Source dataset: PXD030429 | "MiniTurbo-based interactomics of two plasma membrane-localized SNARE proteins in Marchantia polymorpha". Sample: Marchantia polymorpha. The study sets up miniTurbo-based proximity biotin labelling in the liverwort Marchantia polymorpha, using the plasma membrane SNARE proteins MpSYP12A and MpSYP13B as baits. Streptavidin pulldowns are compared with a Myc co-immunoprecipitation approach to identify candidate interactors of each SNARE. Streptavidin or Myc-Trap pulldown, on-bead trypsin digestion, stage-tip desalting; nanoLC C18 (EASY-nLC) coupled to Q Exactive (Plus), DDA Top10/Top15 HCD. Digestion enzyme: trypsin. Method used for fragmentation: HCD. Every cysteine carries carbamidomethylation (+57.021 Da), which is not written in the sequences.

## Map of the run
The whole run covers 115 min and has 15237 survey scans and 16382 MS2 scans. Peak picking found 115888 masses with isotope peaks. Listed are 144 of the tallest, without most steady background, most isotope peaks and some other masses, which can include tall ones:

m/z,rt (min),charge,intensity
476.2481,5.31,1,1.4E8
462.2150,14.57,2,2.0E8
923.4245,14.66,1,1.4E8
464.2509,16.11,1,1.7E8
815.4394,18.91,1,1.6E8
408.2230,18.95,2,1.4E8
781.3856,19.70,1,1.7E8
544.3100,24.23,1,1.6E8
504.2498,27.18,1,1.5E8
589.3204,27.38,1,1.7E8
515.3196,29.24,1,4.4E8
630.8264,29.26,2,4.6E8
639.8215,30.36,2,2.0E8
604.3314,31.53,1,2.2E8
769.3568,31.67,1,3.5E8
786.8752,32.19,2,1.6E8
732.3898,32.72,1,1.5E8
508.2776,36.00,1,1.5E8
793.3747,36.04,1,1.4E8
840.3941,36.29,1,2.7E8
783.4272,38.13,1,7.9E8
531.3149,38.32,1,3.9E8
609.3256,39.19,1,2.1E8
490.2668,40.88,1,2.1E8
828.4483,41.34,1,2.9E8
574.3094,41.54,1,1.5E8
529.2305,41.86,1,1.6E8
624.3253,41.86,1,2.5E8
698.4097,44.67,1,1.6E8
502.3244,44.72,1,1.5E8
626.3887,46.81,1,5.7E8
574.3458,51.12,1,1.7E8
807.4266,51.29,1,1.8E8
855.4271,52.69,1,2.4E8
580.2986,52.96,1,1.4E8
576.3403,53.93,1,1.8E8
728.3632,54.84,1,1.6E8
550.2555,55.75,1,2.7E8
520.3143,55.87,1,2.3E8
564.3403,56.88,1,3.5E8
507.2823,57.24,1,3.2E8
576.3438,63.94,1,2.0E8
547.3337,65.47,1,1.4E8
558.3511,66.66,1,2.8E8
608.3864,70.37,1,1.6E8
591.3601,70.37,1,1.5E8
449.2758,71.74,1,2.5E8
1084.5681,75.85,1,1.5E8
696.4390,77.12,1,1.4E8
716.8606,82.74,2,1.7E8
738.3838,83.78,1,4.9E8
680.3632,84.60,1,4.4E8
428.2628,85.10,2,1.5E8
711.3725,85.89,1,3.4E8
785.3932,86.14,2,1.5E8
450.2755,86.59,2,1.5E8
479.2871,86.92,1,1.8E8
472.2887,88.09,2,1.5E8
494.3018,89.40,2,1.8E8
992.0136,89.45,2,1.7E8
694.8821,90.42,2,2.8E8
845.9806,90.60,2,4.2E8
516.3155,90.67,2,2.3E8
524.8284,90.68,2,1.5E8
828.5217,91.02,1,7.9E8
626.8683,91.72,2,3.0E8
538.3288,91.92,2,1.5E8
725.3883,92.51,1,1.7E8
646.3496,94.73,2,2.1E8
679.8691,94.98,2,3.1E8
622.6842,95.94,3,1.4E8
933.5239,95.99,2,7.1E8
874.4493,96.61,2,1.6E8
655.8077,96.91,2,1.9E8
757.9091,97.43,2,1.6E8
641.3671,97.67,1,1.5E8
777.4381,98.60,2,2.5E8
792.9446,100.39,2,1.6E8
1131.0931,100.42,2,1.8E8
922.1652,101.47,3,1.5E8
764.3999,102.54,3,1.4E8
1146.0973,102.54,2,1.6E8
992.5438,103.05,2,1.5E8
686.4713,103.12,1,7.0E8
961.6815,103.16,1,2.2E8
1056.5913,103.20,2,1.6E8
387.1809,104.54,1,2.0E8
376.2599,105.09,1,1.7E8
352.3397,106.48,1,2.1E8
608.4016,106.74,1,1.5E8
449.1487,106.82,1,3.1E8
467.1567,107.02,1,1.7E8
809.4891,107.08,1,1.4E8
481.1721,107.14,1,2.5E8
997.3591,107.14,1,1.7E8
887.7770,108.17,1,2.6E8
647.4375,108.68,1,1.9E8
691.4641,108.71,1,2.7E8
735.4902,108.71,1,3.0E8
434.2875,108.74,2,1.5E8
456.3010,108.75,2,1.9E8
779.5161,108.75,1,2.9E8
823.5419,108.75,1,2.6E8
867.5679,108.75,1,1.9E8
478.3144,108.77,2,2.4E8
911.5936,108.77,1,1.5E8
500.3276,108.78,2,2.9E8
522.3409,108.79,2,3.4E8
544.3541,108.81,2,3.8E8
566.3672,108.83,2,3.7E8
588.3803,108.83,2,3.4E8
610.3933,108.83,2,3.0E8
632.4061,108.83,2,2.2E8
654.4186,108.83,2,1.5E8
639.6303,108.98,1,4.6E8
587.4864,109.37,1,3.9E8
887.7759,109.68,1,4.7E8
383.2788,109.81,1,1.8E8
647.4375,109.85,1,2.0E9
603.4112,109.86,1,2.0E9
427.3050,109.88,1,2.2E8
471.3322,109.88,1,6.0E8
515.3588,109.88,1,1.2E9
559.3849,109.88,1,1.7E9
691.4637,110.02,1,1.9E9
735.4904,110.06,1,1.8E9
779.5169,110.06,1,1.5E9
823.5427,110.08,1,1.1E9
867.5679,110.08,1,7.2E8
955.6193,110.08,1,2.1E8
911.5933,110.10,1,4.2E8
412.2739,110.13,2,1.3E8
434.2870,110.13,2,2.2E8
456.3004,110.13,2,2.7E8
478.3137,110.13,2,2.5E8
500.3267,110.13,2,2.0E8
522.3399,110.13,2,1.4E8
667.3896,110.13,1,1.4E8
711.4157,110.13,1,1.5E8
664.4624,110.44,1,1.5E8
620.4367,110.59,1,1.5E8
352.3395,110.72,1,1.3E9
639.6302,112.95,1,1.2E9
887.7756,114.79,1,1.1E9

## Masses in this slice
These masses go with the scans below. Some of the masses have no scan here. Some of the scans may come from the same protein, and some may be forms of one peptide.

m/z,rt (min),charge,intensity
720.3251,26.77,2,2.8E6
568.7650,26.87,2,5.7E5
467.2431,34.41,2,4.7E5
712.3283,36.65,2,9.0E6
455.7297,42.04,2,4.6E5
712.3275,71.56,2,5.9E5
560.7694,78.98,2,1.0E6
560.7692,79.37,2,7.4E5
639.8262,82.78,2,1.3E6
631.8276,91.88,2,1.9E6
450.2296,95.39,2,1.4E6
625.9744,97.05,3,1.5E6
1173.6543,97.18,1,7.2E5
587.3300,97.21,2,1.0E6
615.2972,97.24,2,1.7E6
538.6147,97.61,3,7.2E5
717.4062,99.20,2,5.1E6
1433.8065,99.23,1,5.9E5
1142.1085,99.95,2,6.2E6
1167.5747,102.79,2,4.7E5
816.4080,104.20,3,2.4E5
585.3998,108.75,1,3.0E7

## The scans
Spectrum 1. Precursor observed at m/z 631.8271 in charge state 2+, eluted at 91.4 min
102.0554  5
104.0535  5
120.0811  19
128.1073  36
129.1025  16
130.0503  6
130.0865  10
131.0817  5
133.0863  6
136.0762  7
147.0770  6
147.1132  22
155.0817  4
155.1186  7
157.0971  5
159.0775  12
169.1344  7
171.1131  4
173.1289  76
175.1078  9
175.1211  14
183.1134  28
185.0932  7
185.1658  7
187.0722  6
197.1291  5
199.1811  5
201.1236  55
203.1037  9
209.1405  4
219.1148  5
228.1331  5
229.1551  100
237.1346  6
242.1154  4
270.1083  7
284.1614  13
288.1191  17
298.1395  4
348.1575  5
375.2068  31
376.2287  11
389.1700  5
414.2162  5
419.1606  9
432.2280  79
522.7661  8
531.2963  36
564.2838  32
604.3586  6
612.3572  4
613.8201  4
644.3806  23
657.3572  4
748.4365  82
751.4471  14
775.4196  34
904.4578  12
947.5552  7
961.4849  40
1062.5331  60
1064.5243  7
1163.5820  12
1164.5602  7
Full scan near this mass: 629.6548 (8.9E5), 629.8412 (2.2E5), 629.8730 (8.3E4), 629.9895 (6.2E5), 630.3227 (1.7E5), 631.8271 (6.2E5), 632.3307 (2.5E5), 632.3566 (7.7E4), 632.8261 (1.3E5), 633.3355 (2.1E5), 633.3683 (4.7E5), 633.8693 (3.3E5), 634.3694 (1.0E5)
Assignments: y1 = 147.11, y3 = 375.21, y4 = 432.23, y5 = 531.30, y6 = 644.38, y7 = 775.42, y8 = 904.46, y9 = 961.48, y10 = 1062.53, y11 = 1163.58, b2 = 201.12, y1-H2O = 129.10, y1-NH3 = 130.09, y4-H2O = 414.22, y10-H2O 2+ = 522.77, b2-H2O = 183.11, b3-H2O = 284.16, a2 = 173.13, int(TG-CO) = 131.08, int(GP) = 155.08, int(VG) = 157.10, int(TG) = 159.08, int(TT-CO) = 175.11, int(TT-H2O) = 185.09, int(GE) = 187.07, int(TT) = 203.10, int(TGE-H2O) = 270.11, int(TGE) = 288.12, int(TTGE) = 389.17, int(TGEM) = 419.16, immonium E = 102.06, immonium M = 104.05
Candidates:
1) VTTGEMIVGPMK, probability 0.80
2) VTTGEMLVGPMK, probability 0.20
The sequence fits with Ile and with Leu.
Source protein: ABC transporter domain-containing protein (AXG93_673s1320, A0A176WKS9)

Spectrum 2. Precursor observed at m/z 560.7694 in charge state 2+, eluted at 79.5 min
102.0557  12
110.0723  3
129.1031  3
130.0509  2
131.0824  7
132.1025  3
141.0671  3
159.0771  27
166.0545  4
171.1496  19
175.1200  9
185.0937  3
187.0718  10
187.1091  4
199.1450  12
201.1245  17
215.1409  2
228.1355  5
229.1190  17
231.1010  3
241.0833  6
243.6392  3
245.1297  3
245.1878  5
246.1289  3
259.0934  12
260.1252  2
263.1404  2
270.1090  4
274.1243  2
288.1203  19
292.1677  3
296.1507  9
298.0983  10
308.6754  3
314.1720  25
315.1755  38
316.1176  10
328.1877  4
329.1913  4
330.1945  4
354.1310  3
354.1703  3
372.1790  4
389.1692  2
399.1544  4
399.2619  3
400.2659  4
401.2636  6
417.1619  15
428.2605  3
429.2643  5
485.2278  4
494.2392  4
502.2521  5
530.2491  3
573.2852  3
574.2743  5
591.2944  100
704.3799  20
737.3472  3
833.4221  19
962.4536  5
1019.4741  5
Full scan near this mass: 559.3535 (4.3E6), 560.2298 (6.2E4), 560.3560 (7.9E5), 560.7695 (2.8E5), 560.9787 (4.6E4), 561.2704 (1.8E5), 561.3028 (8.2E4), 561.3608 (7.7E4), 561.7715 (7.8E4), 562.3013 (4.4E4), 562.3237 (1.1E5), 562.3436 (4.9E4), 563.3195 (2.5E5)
Assignments: y1 = 175.12, y4 = 494.24, y5 = 591.29, y5 2+ = 296.15, y6 = 704.38, y7 = 833.42, b2 = 159.08, b3 = 288.12, b4 = 417.16, b5 = 530.25, y5-H2O = 573.29, y5-NH3 = 574.27, b2-H2O = 141.07, b3-H2O = 270.11, b4-H2O = 399.15, a2 = 131.08, a3 = 260.13, a4 = 389.17, a5 = 502.25, int(PS) = 185.09, int(GE) = 187.07, int(EE-H2O) = 241.08, int(EE) = 259.09, int(GEE) = 316.12, int(EEL-H2O) = 354.17, int(EEL) = 372.18, immonium E = 102.06
Candidates:
1) TGEELPSMTR, probability 0.99
Source protein: ABC transporter domain-containing protein (AXG93_673s1320, A0A176WKS9)

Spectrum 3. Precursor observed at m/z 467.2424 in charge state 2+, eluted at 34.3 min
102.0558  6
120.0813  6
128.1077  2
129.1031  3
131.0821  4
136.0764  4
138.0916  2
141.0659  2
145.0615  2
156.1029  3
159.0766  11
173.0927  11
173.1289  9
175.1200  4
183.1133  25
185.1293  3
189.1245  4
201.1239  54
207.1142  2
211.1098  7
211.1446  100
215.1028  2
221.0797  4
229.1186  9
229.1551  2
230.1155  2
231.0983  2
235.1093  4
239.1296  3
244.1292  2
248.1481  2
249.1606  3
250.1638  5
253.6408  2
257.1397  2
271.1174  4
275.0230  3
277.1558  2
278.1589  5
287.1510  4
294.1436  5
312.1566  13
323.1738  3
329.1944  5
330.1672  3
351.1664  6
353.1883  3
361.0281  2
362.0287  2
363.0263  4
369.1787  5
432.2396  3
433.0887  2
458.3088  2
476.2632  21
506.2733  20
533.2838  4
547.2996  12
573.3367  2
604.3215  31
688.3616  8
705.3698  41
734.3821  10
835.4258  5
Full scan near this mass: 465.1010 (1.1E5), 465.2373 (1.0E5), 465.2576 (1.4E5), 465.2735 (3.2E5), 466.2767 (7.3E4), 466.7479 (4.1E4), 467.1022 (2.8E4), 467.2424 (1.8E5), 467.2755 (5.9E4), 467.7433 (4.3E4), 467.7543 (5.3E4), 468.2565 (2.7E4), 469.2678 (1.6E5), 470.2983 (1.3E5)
Assignments: y2 = 173.09, y3 = 329.19, y4 = 476.26, y5 = 547.30, y6 = 604.32, y7 = 705.37, y7 2+ = 353.19, b2 = 229.12, b3 = 330.17, b2-H2O = 211.11, b3-H2O = 312.16, b4-H2O = 369.18, a1 = 102.06, a2 = 201.12, int(TG-CO) = 131.08, int(TG-H2O) = 141.07, int(TG) = 159.08, int(TGA) = 230.12, int(GAFR) = 432.24, immonium F = 120.08
Candidates:
1) EVTGAFRPG, probability 0.99
Source protein: ABC transporter domain-containing protein (AXG93_673s1320, A0A176WKS9)

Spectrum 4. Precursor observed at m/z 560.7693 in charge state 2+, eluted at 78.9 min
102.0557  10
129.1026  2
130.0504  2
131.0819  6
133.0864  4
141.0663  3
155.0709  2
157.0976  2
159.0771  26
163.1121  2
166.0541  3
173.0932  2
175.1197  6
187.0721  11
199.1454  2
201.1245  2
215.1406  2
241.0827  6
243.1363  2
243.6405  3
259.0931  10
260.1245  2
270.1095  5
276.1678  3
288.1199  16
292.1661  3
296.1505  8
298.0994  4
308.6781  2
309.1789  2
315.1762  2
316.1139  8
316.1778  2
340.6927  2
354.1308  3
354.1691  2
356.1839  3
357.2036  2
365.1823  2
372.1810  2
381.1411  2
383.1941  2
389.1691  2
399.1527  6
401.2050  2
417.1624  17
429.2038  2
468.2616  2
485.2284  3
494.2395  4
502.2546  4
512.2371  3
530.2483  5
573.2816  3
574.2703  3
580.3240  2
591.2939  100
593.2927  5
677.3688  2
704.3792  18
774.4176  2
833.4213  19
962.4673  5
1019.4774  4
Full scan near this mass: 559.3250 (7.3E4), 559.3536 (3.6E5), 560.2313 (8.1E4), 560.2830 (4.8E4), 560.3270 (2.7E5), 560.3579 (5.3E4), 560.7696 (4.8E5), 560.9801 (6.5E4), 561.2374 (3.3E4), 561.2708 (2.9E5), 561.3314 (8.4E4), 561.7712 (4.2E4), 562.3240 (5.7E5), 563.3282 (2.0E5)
Same precursor as scan 2. The peaks in common include that scan's b4, b5, y1, y4, y5, y5 2+, y6 and y7.
Assignments: y1 = 175.12, y2 = 276.17, y4 = 494.24, y5 = 591.29, y5 2+ = 296.15, y6 = 704.38, y7 = 833.42, y8 = 962.47, y9 = 1019.48, b2 = 159.08, b3 = 288.12, b4 = 417.16, b5 = 530.25, y5-H2O = 573.28, y5-NH3 = 574.27, b2-H2O = 141.07, b3-H2O = 270.11, b4-H2O = 399.15, b5-H2O = 512.24, a2 = 131.08, a3 = 260.12, a4 = 389.17, a5 = 502.25, int(GE) = 187.07, int(EL-CO) = 215.14, int(EE-H2O) = 241.08, int(EL) = 243.14, int(EE) = 259.09, int(GEE) = 316.11, int(EEL-H2O) = 354.17, int(EEL) = 372.18, immonium E = 102.06
Candidates:
1) TGEELPSMTR, probability 0.99
Source protein: ABC transporter domain-containing protein (AXG93_673s1320, A0A176WKS9)

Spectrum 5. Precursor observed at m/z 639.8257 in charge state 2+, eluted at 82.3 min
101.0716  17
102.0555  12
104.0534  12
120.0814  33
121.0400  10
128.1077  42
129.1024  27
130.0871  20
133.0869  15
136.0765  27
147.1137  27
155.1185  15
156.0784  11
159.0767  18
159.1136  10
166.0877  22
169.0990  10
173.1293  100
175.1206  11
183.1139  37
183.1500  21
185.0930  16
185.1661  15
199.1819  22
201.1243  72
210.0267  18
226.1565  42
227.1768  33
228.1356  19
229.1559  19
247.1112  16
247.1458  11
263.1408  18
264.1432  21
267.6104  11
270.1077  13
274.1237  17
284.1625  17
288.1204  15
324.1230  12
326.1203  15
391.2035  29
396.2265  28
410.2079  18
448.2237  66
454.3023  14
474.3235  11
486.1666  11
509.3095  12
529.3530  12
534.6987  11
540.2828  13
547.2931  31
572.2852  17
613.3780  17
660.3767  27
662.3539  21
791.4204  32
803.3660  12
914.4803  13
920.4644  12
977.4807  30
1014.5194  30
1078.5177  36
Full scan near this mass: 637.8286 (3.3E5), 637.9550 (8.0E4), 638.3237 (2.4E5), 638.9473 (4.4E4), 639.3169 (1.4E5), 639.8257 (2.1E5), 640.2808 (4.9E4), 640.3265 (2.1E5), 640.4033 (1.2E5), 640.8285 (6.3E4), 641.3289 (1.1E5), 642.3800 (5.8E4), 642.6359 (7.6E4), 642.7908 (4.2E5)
Assignments: y1 = 147.11, y3 = 391.20, y4 = 448.22, y5 = 547.29, y6 = 660.38, y7 = 791.42, y8 = 920.46, y9 = 977.48, b2 = 201.12, y1-H2O = 129.10, y1-NH3 = 130.09, b2-H2O = 183.11, b3-H2O = 284.16, a2 = 173.13, int(TGE-H2O) = 270.11, int(TGE) = 288.12, immonium E = 102.06, immonium M = 104.05
Candidates:
1) VTTGEMIVGPM(+15.99)K, probability 0.80
2) VTTGEMLVGPM(+15.99)K, probability 0.20
The sequence fits with Ile and with Leu.
Source protein: ABC transporter domain-containing protein (AXG93_673s1320, A0A176WKS9)

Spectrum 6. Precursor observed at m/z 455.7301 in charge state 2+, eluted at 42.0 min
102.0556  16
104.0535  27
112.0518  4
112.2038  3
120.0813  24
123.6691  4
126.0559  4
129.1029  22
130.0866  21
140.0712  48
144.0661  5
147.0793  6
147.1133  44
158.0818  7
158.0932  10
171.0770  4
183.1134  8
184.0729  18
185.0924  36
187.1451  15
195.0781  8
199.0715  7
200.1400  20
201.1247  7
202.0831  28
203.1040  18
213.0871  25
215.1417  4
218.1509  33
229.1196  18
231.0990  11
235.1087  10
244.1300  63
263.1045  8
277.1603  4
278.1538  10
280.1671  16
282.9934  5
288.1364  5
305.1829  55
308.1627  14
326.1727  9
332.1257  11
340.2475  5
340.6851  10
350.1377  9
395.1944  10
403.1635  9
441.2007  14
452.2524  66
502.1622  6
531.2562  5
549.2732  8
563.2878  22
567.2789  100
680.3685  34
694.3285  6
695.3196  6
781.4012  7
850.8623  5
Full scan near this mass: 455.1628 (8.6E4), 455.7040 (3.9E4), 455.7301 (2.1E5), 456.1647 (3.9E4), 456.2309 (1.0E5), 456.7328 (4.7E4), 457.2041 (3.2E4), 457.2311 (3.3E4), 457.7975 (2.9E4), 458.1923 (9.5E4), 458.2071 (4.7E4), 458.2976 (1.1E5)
Assignments: y1 = 147.11, y2 = 218.15, y3 = 305.18, y4 = 452.25, y5 = 567.28, y6 = 680.37, y6 2+ = 340.69, b2 = 231.10, y1-H2O = 129.10, y1-NH3 = 130.09, y2-H2O = 200.14, y2-NH3 = 201.12, y5-H2O = 549.27, b2-H2O = 213.09, b3-H2O = 326.17, b4-H2O = 441.20, a1 = 102.06, a2 = 203.10, int(TL-CO) = 187.15, int(TL) = 215.14, int(LD) = 229.12, int(FS) = 235.11, int(DF) = 263.10, int(DFS-H2O) = 332.13, int(DFS) = 350.14, immonium F = 120.08
Candidates:
1) ETLDFSAK, probability 0.99
Source protein: ABC transporter domain-containing protein (AXG93_673s1320, A0A176WKS9)

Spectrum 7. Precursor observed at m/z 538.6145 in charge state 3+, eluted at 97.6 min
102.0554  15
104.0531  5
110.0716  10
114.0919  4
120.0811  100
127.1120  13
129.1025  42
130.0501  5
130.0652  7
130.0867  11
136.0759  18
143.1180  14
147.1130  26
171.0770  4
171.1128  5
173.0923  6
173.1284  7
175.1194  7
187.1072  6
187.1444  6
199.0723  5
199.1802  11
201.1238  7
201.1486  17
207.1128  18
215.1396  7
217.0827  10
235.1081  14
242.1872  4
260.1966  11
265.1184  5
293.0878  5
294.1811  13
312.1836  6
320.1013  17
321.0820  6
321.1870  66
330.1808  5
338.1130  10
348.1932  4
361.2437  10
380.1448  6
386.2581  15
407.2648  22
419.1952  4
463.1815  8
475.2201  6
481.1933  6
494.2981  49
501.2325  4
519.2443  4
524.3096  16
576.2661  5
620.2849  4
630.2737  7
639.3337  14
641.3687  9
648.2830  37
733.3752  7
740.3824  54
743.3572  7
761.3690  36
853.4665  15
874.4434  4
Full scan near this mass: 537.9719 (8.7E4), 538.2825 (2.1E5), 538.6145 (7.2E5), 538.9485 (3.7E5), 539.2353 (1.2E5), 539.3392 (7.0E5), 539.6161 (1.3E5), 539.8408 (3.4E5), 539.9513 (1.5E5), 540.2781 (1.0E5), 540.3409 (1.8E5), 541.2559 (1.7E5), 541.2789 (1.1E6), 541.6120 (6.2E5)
Assignments: y1 = 147.11, y2 = 260.20, y3 = 361.24, y4 = 524.31, y5 = 639.33, y6 = 740.38, y7 = 853.47, b3 2+ = 173.09, b5 = 519.24, b6 = 648.28, b7 = 761.37, b8 = 874.44, y1-H2O = 129.10, y1-NH3 = 130.09, y2-H2O = 242.19, b5-H2O = 501.23, b6-H2O = 630.27, a6 = 620.28, a7 = 733.38, int(TDY) = 380.14, int(TDYT) = 481.19, immonium E = 102.06, immonium Y = 136.08
Candidates:
1) KESSSELITDYTLK, probability 0.99
Source protein: ABC transporter domain-containing protein (AXG93_673s1320, A0A176WKS9)

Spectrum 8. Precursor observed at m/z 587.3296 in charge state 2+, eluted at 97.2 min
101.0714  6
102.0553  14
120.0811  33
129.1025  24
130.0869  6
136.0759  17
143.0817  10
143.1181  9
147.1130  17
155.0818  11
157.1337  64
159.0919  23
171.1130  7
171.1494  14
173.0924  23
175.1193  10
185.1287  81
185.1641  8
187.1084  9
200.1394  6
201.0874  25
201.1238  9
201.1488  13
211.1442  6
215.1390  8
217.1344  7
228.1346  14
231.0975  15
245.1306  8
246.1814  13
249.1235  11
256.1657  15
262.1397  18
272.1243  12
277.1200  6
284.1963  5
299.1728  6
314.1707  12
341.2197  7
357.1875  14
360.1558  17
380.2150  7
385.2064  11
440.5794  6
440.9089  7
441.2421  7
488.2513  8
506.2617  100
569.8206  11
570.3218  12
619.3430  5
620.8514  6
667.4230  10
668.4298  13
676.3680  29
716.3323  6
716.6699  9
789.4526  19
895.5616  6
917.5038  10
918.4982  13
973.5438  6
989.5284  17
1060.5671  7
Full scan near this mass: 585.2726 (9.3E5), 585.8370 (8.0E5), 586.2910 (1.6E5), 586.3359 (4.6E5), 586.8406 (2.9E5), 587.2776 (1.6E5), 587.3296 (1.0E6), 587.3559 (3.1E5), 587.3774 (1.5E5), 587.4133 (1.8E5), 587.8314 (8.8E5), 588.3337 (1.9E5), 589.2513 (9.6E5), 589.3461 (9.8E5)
Assignments: y1 = 147.11, y2 = 262.14, y4 = 506.26, y5 = 619.34, y6 = 676.37, y7 = 789.45, y8 = 918.50, y9 = 989.53, y10 = 1060.57, b2 = 185.13, b3 = 256.17, b4 = 385.21, y1-H2O = 129.10, y1-NH3 = 130.09, y4-H2O = 488.25, a2 = 157.13, int(AA) = 143.08, int(LG-CO) = 143.12, int(LG) = 171.11, int(AE-CO) = 173.09, int(AE) = 201.09, int(IP) = 211.14, int(PF-CO) = 217.13, int(PF) = 245.13, int(AAE) = 272.12, int(LGI) = 284.20, int(AEL) = 314.17, int(PFD) = 360.16, immonium E = 102.06, immonium F = 120.08
Candidates:
1) LAAELGIPFDK, probability 0.99
Source protein: ABC transporter domain-containing protein (AXG93_673s1320, A0A176WKS9)

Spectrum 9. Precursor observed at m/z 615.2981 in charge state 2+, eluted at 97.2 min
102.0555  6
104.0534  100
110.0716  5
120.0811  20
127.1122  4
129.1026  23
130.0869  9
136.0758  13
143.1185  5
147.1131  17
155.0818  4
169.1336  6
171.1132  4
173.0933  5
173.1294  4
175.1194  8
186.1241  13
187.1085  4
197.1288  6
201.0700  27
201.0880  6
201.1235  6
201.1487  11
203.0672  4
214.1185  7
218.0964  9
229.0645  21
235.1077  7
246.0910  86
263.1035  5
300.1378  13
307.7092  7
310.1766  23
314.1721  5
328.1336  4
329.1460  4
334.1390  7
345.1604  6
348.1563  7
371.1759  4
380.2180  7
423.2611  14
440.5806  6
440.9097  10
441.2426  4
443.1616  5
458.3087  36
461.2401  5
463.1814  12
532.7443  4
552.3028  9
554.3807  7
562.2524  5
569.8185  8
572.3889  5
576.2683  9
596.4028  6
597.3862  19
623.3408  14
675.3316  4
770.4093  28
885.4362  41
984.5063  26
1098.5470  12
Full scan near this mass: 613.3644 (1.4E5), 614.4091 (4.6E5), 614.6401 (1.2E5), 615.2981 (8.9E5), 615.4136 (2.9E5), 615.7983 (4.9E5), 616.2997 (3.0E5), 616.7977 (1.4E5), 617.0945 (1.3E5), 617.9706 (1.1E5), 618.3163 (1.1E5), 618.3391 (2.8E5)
Assignments: y1 = 147.11, y2 = 310.18, y3 = 423.26, y4 = 552.30, y5 = 623.34, y6 = 770.41, y7 = 885.44, y8 = 984.51, y9 = 1098.55, b2 = 246.09, b3 = 345.16, y1-H2O = 129.10, y1-NH3 = 130.09, b2-NH3 = 229.06, b3-NH3 = 328.13, b4-NH3 = 443.16, a2 = 218.10, int(AE-CO) = 173.09, int(NV-CO) = 186.12, int(AE) = 201.09, int(NV) = 214.12, int(DF-CO) = 235.11, int(DF) = 263.10, int(AEL) = 314.17, int(NVD) = 329.15, int(DFA) = 334.14, int(FAE) = 348.16, int(FAEL) = 461.24, int(DFAE) = 463.18, immonium E = 102.06, immonium M = 104.05, immonium F = 120.08, immonium Y = 136.08
Candidates:
1) MNVDFAELYK, probability 0.99
Source protein: ABC transporter domain-containing protein (AXG93_673s1320, A0A176WKS9)

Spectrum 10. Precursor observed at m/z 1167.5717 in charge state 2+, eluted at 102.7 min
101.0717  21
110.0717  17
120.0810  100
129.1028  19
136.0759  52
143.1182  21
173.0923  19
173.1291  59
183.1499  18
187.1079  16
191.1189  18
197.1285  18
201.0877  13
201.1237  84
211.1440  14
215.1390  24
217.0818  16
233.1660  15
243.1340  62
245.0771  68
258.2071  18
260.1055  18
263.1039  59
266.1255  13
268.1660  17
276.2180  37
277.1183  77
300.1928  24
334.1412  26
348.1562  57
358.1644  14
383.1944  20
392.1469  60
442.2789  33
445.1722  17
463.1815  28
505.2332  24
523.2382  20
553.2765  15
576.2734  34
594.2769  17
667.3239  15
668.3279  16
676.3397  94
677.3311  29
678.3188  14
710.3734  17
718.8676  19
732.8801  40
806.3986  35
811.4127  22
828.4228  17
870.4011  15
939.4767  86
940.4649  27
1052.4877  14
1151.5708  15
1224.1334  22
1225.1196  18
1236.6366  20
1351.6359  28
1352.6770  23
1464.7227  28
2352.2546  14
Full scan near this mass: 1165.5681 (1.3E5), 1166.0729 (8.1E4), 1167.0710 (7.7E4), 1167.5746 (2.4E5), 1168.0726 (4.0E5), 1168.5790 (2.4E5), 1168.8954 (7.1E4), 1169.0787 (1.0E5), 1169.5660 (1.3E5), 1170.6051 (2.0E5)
Assignments: y4 = 523.24, y5 = 594.28, y7 = 870.40, b2 = 201.12, b3 = 300.19, b7 = 811.41, b8 = 939.48, b11 = 1236.64, b12 2+ = 676.34, b13 = 1464.72, b13 2+ = 732.88, b14 2+ = 806.40, y2-H2O = 243.13, y3-H2O = 358.16, y4-H2O = 505.23, y5-H2O = 576.27, b10-H2O 2+ = 553.28, b12-H2O 2+ = 667.32, a2 = 173.13, int(EA-CO) = 173.09, int(TI-H2O) = 197.13, int(EA) = 201.09, int(TI) = 215.14, int(DE-CO) = 217.08, int(DE) = 245.08, int(VC) = 260.11, int(FD) = 263.10, int(HQ) = 266.13, int(FE) = 277.12, int(AFD) = 334.14, int(FEA) = 348.16, int(FDE) = 392.15, int(EAFD) = 463.18, immonium Q = 101.07, immonium H = 110.07, immonium F = 120.08
Candidates:
1) TVVCTIHQPSIDIFEAFDEL, probability 0.99
Source protein: ABC transporter domain-containing protein (AXG93_673s1320, A0A176WKS9)

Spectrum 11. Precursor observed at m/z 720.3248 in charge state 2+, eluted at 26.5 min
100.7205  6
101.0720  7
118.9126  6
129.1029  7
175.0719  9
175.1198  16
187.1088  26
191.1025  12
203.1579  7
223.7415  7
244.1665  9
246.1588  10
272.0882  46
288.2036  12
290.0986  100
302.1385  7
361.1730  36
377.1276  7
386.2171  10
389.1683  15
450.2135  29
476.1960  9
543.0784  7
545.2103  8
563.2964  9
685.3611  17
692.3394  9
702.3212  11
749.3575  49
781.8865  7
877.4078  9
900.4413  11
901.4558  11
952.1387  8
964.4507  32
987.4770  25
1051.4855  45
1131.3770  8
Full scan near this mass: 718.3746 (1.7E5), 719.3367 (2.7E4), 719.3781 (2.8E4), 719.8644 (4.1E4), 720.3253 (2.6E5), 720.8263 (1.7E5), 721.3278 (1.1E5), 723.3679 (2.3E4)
Assignments: y1 = 175.12, y2 = 246.16, y4 = 450.21, y5 = 563.30, y6 = 692.34, y7 = 749.36, y9 = 964.45, y10 = 1051.49, b2 = 175.07, b3 = 290.10, b4 = 389.17, b5 = 476.20, y4-CH4SO = 386.22, y7-CH4SO = 685.36, b3-H2O = 272.09, a4 = 361.17, int(VS) = 187.11, immonium Q = 101.07
Candidates:
1) SSDVSSQGEIGM(+15.99)AR, probability 0.99
Source protein: ABC transporter domain-containing protein (AXG93_673s1320, A0A176WKS9)

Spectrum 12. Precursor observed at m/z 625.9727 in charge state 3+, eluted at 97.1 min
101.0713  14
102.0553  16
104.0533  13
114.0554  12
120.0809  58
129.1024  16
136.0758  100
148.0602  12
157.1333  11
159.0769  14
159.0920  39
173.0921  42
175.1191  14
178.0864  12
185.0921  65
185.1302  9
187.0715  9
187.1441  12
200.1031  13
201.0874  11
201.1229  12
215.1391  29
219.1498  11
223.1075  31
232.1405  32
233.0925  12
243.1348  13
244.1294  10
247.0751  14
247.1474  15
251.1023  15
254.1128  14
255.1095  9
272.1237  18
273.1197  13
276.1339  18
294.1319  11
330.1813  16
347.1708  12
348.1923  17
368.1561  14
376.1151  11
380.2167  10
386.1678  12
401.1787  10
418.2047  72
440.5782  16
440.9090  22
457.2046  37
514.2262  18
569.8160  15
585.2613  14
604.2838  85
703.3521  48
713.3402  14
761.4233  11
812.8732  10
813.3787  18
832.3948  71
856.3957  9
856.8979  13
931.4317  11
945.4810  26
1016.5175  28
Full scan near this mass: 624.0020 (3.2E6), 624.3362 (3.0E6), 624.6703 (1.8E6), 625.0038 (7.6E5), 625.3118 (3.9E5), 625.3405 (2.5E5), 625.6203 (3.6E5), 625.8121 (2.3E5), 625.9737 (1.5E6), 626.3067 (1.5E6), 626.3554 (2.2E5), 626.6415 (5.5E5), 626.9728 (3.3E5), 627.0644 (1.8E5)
Assignments: y1 = 175.12, y2 = 232.14, y4 = 418.20, y5 = 604.28, y6 = 703.35, y7 = 832.39, y8 = 945.48, y9 = 1016.52, b1 = 114.06, b2 = 185.09, b3 = 272.12, b4 = 386.17, b5 = 457.20, b6 = 514.23, b7 = 585.26, b10 = 931.43, y4-NH3 = 401.18, y5-NH3 2+ = 294.13, b3-H2O = 254.11, b4-H2O = 368.16, a3 = 244.13, int(AI-CO) = 157.13, int(AS) = 159.08, int(AI) = 185.13, int(GE) = 187.07, int(QA) = 200.10, int(IE-CO) = 215.14, int(IE) = 243.13, int(ASN-H2O) = 255.11, int(ASN) = 273.12, int(FQ) = 276.13, int(AFQ) = 347.17, immonium Q = 101.07, immonium E = 102.06, immonium F = 120.08, immonium W = 159.09
Candidates:
1) (+42.01)-AASNAGAFQAIEVWGEGR, probability 0.99
Source protein: ABC transporter domain-containing protein (AXG93_673s1320, A0A176WKS9)

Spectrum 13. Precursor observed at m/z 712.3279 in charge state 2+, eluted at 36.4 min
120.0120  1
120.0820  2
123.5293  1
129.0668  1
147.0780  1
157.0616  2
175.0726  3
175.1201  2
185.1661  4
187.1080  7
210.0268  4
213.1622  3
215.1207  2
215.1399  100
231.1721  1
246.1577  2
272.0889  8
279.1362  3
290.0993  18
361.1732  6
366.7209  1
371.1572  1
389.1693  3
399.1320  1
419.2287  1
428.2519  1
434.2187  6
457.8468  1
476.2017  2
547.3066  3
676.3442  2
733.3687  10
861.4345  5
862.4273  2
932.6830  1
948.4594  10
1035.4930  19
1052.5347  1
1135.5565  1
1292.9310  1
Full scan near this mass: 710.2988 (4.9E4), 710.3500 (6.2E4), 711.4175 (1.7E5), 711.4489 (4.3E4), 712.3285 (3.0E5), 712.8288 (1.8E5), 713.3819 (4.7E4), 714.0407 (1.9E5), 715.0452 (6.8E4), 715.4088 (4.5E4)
Compared with scan 11, this peptide measures about 15.99 Da lighter. Shared peaks include that scan's b2, b3, b4, b5, y1 and y2. Shifted by that mass: that scan's y4 to 434.22, y5 to 547.31, y6 to 676.34, y7 to 733.37, y9 to 948.46.
Assignments: y1 = 175.12, y2 = 246.16, y4 = 434.22, y5 = 547.31, y6 = 676.34, y7 = 733.37, y8 = 861.43, y9 = 948.46, y10 = 1035.49, b2 = 175.07, b3 = 290.10, b4 = 389.17, b5 = 476.20, b2-H2O = 157.06, b3-H2O = 272.09, b4-H2O = 371.16, a2 = 147.08, a4 = 361.17, int(VS) = 187.11
Candidates:
1) SSDVSSQGEIGMAR, probability 0.99
Source protein: ABC transporter domain-containing protein (AXG93_673s1320, A0A176WKS9)

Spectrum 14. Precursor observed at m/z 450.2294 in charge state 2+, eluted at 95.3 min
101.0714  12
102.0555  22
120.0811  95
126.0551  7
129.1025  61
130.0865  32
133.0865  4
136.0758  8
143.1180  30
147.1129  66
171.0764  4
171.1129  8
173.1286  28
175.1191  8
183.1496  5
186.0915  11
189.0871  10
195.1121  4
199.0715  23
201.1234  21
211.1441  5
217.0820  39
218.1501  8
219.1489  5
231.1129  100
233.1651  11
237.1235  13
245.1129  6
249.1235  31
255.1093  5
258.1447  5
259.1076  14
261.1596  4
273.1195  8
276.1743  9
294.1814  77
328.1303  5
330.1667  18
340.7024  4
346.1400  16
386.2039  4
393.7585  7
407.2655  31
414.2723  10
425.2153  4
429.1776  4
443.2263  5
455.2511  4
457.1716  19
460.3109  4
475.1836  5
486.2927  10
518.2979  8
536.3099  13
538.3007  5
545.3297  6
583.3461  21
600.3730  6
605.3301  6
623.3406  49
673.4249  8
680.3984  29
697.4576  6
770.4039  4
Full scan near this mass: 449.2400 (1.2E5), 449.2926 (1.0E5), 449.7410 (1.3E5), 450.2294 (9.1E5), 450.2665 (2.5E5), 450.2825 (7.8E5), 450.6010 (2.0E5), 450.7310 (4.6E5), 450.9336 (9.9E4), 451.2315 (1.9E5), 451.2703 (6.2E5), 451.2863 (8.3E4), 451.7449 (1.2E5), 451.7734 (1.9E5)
Assignments: y1 = 147.11, y2 = 294.18, y3 = 407.27, y4 = 536.31, y5 = 623.34, y6 = 770.40, y1-H2O = 129.10, y1-NH3 = 130.09, y4-H2O = 518.30, y5-H2O = 605.33, b2-H2O = 259.11, b3-H2O = 346.14, b4-H2O = 475.18, a1 = 102.06, a2 = 249.12, int(SE-CO) = 189.09, int(SE-H2O) = 199.07, int(SE) = 217.08, int(IF-CO) = 233.17, int(IF) = 261.16, int(SEI) = 330.17, immonium F = 120.08
Candidates:
1) EFSEIFK, probability 0.99
Source protein: ABC transporter domain-containing protein (AXG93_673s1320, A0A176WKS9)

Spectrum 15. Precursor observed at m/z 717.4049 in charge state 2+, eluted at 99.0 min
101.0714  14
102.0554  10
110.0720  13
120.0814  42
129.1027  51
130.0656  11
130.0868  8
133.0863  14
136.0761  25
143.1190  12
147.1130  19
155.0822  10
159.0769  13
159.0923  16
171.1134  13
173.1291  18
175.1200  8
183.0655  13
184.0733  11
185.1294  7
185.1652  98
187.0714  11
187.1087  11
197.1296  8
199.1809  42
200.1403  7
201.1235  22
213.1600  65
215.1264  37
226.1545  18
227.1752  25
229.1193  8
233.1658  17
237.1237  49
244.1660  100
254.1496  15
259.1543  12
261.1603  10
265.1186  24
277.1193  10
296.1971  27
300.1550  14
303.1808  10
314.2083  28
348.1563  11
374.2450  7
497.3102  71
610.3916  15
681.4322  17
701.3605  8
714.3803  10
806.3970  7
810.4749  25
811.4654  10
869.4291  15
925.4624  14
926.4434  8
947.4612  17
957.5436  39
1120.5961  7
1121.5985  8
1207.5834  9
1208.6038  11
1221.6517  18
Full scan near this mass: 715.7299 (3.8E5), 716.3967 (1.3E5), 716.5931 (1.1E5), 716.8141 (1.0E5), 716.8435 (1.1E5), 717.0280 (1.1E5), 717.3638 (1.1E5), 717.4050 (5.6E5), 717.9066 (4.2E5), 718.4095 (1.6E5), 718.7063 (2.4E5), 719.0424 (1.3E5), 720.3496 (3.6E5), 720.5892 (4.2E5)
Assignments: y1 = 147.11, y2 = 244.17, y5 = 497.31, y6 = 610.39, y7 = 681.43, y8 = 810.47, y9 = 957.54, y10 = 1120.60, y11 = 1221.65, b2 = 213.16, b3 = 314.21, y1-H2O = 129.10, y1-NH3 = 130.09, y2-H2O = 226.15, b3-H2O = 296.20, a2 = 185.17, int(PG) = 155.08, int(VT-CO) = 173.13, int(AL) = 185.13, int(VP) = 197.13, int(VT) = 201.12, int(TY-CO) = 237.12, int(PGV) = 254.15, int(TY) = 265.12, int(FE) = 277.12, int(FEA) = 348.16, immonium E = 102.06, immonium F = 120.08, immonium Y = 136.08, y10 iso1 = 1121.60
Candidates:
1) LVTYFEALPGVPK, probability 0.99
Source protein: ABC transporter domain-containing protein (AXG93_673s1320, A0A176WKS9)

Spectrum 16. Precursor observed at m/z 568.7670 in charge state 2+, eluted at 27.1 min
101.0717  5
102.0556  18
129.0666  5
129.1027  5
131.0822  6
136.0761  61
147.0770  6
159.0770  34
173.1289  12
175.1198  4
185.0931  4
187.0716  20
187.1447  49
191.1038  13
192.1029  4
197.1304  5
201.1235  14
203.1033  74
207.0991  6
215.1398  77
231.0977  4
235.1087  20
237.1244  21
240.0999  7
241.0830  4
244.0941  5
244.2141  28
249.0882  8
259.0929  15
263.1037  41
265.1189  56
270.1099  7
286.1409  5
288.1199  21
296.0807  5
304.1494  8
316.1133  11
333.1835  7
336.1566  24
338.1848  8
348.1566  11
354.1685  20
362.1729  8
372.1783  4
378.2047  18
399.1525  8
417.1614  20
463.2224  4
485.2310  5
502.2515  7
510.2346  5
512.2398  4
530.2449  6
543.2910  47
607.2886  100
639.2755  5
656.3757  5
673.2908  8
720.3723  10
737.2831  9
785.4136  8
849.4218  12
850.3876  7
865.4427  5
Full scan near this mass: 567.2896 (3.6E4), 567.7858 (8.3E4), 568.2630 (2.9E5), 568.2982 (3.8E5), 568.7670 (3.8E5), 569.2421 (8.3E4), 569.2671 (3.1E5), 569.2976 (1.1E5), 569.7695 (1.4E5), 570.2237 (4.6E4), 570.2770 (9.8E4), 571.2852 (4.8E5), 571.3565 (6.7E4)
Compared with scan 2, the neutral mass is about 16.00 Da heavier. Recurring here: scan 2's b2, b3, b4, b5 and y1. Shifted by that mass, divided by the ion's charge: that scan's y4 to 510.23, y5 to 607.29, y5 2+ to 304.15, y6 to 720.37, y7 to 849.42.
Assignments: y1 = 175.12, y4 = 510.23, y5 = 607.29, y5 2+ = 304.15, y6 = 720.37, y7 = 849.42, b2 = 159.08, b3 = 288.12, b4 = 417.16, b5 = 530.24, y5-CH4SO = 543.29, y6-CH4SO = 656.38, y7-CH4SO = 785.41, b3-H2O = 270.11, b4-H2O = 399.15, b5-H2O = 512.24, a2 = 131.08, a5 = 502.25, int(GEE) = 316.11, int(EEL-H2O) = 354.17, int(EEL) = 372.18, immonium E = 102.06
Candidates:
1) TGEELPSM(+15.99)TR, probability 0.99
Source protein: ABC transporter domain-containing protein (AXG93_673s1320, A0A176WKS9)

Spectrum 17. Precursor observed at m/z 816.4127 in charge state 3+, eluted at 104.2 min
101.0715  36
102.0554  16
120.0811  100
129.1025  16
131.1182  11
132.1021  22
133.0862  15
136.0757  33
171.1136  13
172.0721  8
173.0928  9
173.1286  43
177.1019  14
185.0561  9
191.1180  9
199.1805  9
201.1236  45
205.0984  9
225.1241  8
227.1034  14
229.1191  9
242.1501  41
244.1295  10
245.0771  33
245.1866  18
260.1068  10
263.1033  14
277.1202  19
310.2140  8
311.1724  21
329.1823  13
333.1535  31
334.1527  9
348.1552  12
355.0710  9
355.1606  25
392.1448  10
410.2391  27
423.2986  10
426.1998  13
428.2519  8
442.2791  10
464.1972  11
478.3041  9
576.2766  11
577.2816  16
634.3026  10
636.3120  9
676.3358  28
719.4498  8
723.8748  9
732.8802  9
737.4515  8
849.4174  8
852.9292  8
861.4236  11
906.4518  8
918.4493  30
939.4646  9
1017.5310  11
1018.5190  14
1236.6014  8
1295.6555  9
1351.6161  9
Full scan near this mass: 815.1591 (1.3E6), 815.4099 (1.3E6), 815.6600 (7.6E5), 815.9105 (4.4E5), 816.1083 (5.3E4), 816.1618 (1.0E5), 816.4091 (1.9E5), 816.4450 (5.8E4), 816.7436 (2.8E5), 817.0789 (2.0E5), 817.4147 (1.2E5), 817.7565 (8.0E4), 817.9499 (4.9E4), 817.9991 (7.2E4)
Relative to scan 10, this peptide measures about 113.09 Da heavier. Shared peaks include that scan's b2, b8, b12 2+ and b13 2+.
Assignments: y1 = 132.10, y2 = 245.19, b2 = 201.12, b8 = 939.46, b12 2+ = 676.34, b13 2+ = 732.88, b16 2+ = 906.45, b9-H2O = 1018.52, b13-H2O 2+ = 723.87, a2 = 173.13, int(FEA) = 348.16, int(FDE) = 392.14, immonium Q = 101.07, immonium E = 102.06, immonium F = 120.08
Candidates:
1) TVVCTIHQPSIDIFEAFDELL, probability 0.90
Source protein: ABC transporter domain-containing protein (AXG93_673s1320, A0A176WKS9)

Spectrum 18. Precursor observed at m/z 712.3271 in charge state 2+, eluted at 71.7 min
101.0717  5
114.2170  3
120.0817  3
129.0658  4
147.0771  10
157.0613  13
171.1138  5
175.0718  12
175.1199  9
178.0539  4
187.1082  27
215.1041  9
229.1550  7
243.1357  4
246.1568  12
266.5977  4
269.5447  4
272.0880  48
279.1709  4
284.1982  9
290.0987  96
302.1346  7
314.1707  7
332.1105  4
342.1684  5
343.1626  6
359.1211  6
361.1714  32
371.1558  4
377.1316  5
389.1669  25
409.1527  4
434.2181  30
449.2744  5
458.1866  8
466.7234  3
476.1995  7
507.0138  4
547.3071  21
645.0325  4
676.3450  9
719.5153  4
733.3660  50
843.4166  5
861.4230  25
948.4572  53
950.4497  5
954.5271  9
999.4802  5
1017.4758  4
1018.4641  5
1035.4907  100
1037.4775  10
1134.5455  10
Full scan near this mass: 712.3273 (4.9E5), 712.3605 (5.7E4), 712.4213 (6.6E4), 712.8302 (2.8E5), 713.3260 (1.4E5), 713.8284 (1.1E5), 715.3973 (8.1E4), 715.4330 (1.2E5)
The same precursor as scan 13, but 35 min later. Shared peaks include that scan's y2, y4, y5, y6, y7, y8, y9 and y10.
Assignments: y1 = 175.12, y2 = 246.16, y4 = 434.22, y5 = 547.31, y6 = 676.35, y7 = 733.37, y8 = 861.42, y9 = 948.46, y10 = 1035.49, b2 = 175.07, b3 = 290.10, b4 = 389.17, b5 = 476.20, y8-H2O = 843.42, y10-H2O = 1017.48, y10-NH3 = 1018.46, b2-H2O = 157.06, b3-H2O = 272.09, b4-H2O = 371.16, b5-H2O = 458.19, a2 = 147.08, a4 = 361.17, int(IG) = 171.11, int(VS) = 187.11, int(DV) = 215.10, int(EI) = 243.14, int(SDV) = 302.13, immonium Q = 101.07
Candidates:
1) SSDVSSQGEIGMAR, probability 0.99
Source protein: ABC transporter domain-containing protein (AXG93_673s1320, A0A176WKS9)

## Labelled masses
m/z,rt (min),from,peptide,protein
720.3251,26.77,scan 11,SSDVSSQGEIGM(+15.99)AR,ABC transporter domain-containing protein (A0A176WKS9)
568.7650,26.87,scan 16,TGEELPSM(+15.99)TR,ABC transporter domain-containing protein (A0A176WKS9)
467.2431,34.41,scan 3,EVTGAFRPG,ABC transporter domain-containing protein (A0A176WKS9)
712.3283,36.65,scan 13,SSDVSSQGEIGMAR,ABC transporter domain-containing protein (A0A176WKS9)
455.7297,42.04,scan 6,ETLDFSAK,ABC transporter domain-containing protein (A0A176WKS9)
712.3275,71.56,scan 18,SSDVSSQGEIGMAR,ABC transporter domain-containing protein (A0A176WKS9)
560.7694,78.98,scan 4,TGEELPSMTR,ABC transporter domain-containing protein (A0A176WKS9)
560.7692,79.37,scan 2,TGEELPSMTR,ABC transporter domain-containing protein (A0A176WKS9)
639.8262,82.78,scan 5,VTTGEMIVGPM(+15.99)K (I or L uncertain),ABC transporter domain-containing protein (A0A176WKS9)
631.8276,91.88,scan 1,VTTGEMIVGPMK (I or L uncertain),ABC transporter domain-containing protein (A0A176WKS9)
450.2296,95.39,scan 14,EFSEIFK,ABC transporter domain-containing protein (A0A176WKS9)
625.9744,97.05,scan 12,(+42.01)-AASNAGAFQAIEVWGEGR,ABC transporter domain-containing protein (A0A176WKS9)
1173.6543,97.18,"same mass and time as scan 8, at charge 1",LAAELGIPFDK,ABC transporter domain-containing protein (A0A176WKS9)
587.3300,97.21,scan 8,LAAELGIPFDK,ABC transporter domain-containing protein (A0A176WKS9)
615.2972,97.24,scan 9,MNVDFAELYK,ABC transporter domain-containing protein (A0A176WKS9)
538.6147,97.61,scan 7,KESSSELITDYTLK,ABC transporter domain-containing protein (A0A176WKS9)
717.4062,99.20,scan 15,LVTYFEALPGVPK,ABC transporter domain-containing protein (A0A176WKS9)
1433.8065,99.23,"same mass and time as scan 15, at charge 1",LVTYFEALPGVPK,ABC transporter domain-containing protein (A0A176WKS9)
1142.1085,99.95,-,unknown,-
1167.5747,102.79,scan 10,TVVCTIHQPSIDIFEAFDEL,ABC transporter domain-containing protein (A0A176WKS9)
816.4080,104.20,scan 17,TVVCTIHQPSIDIFEAFDELL,ABC transporter domain-containing protein (A0A176WKS9)
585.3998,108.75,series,"probably an ethoxylated polymer, one of a series 44.026 Da apart in neutral mass",-

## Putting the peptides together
- Scans 1, 2, 3, 4, 5, 6, 7, 8, 9, 10, 11, 12, 13, 14, 15, 16, 17 and 18: 13 peptides of ABC transporter domain-containing protein (AXG93_673s1320, A0A176WKS9). These scans cover residues 2-19, 272-279, 318-331, 359-370, 487-493, 501-511, 827-836, 863-876, 946-954, 1119-1139, 1160-1172 and 1195-1204 of its 1498 residues.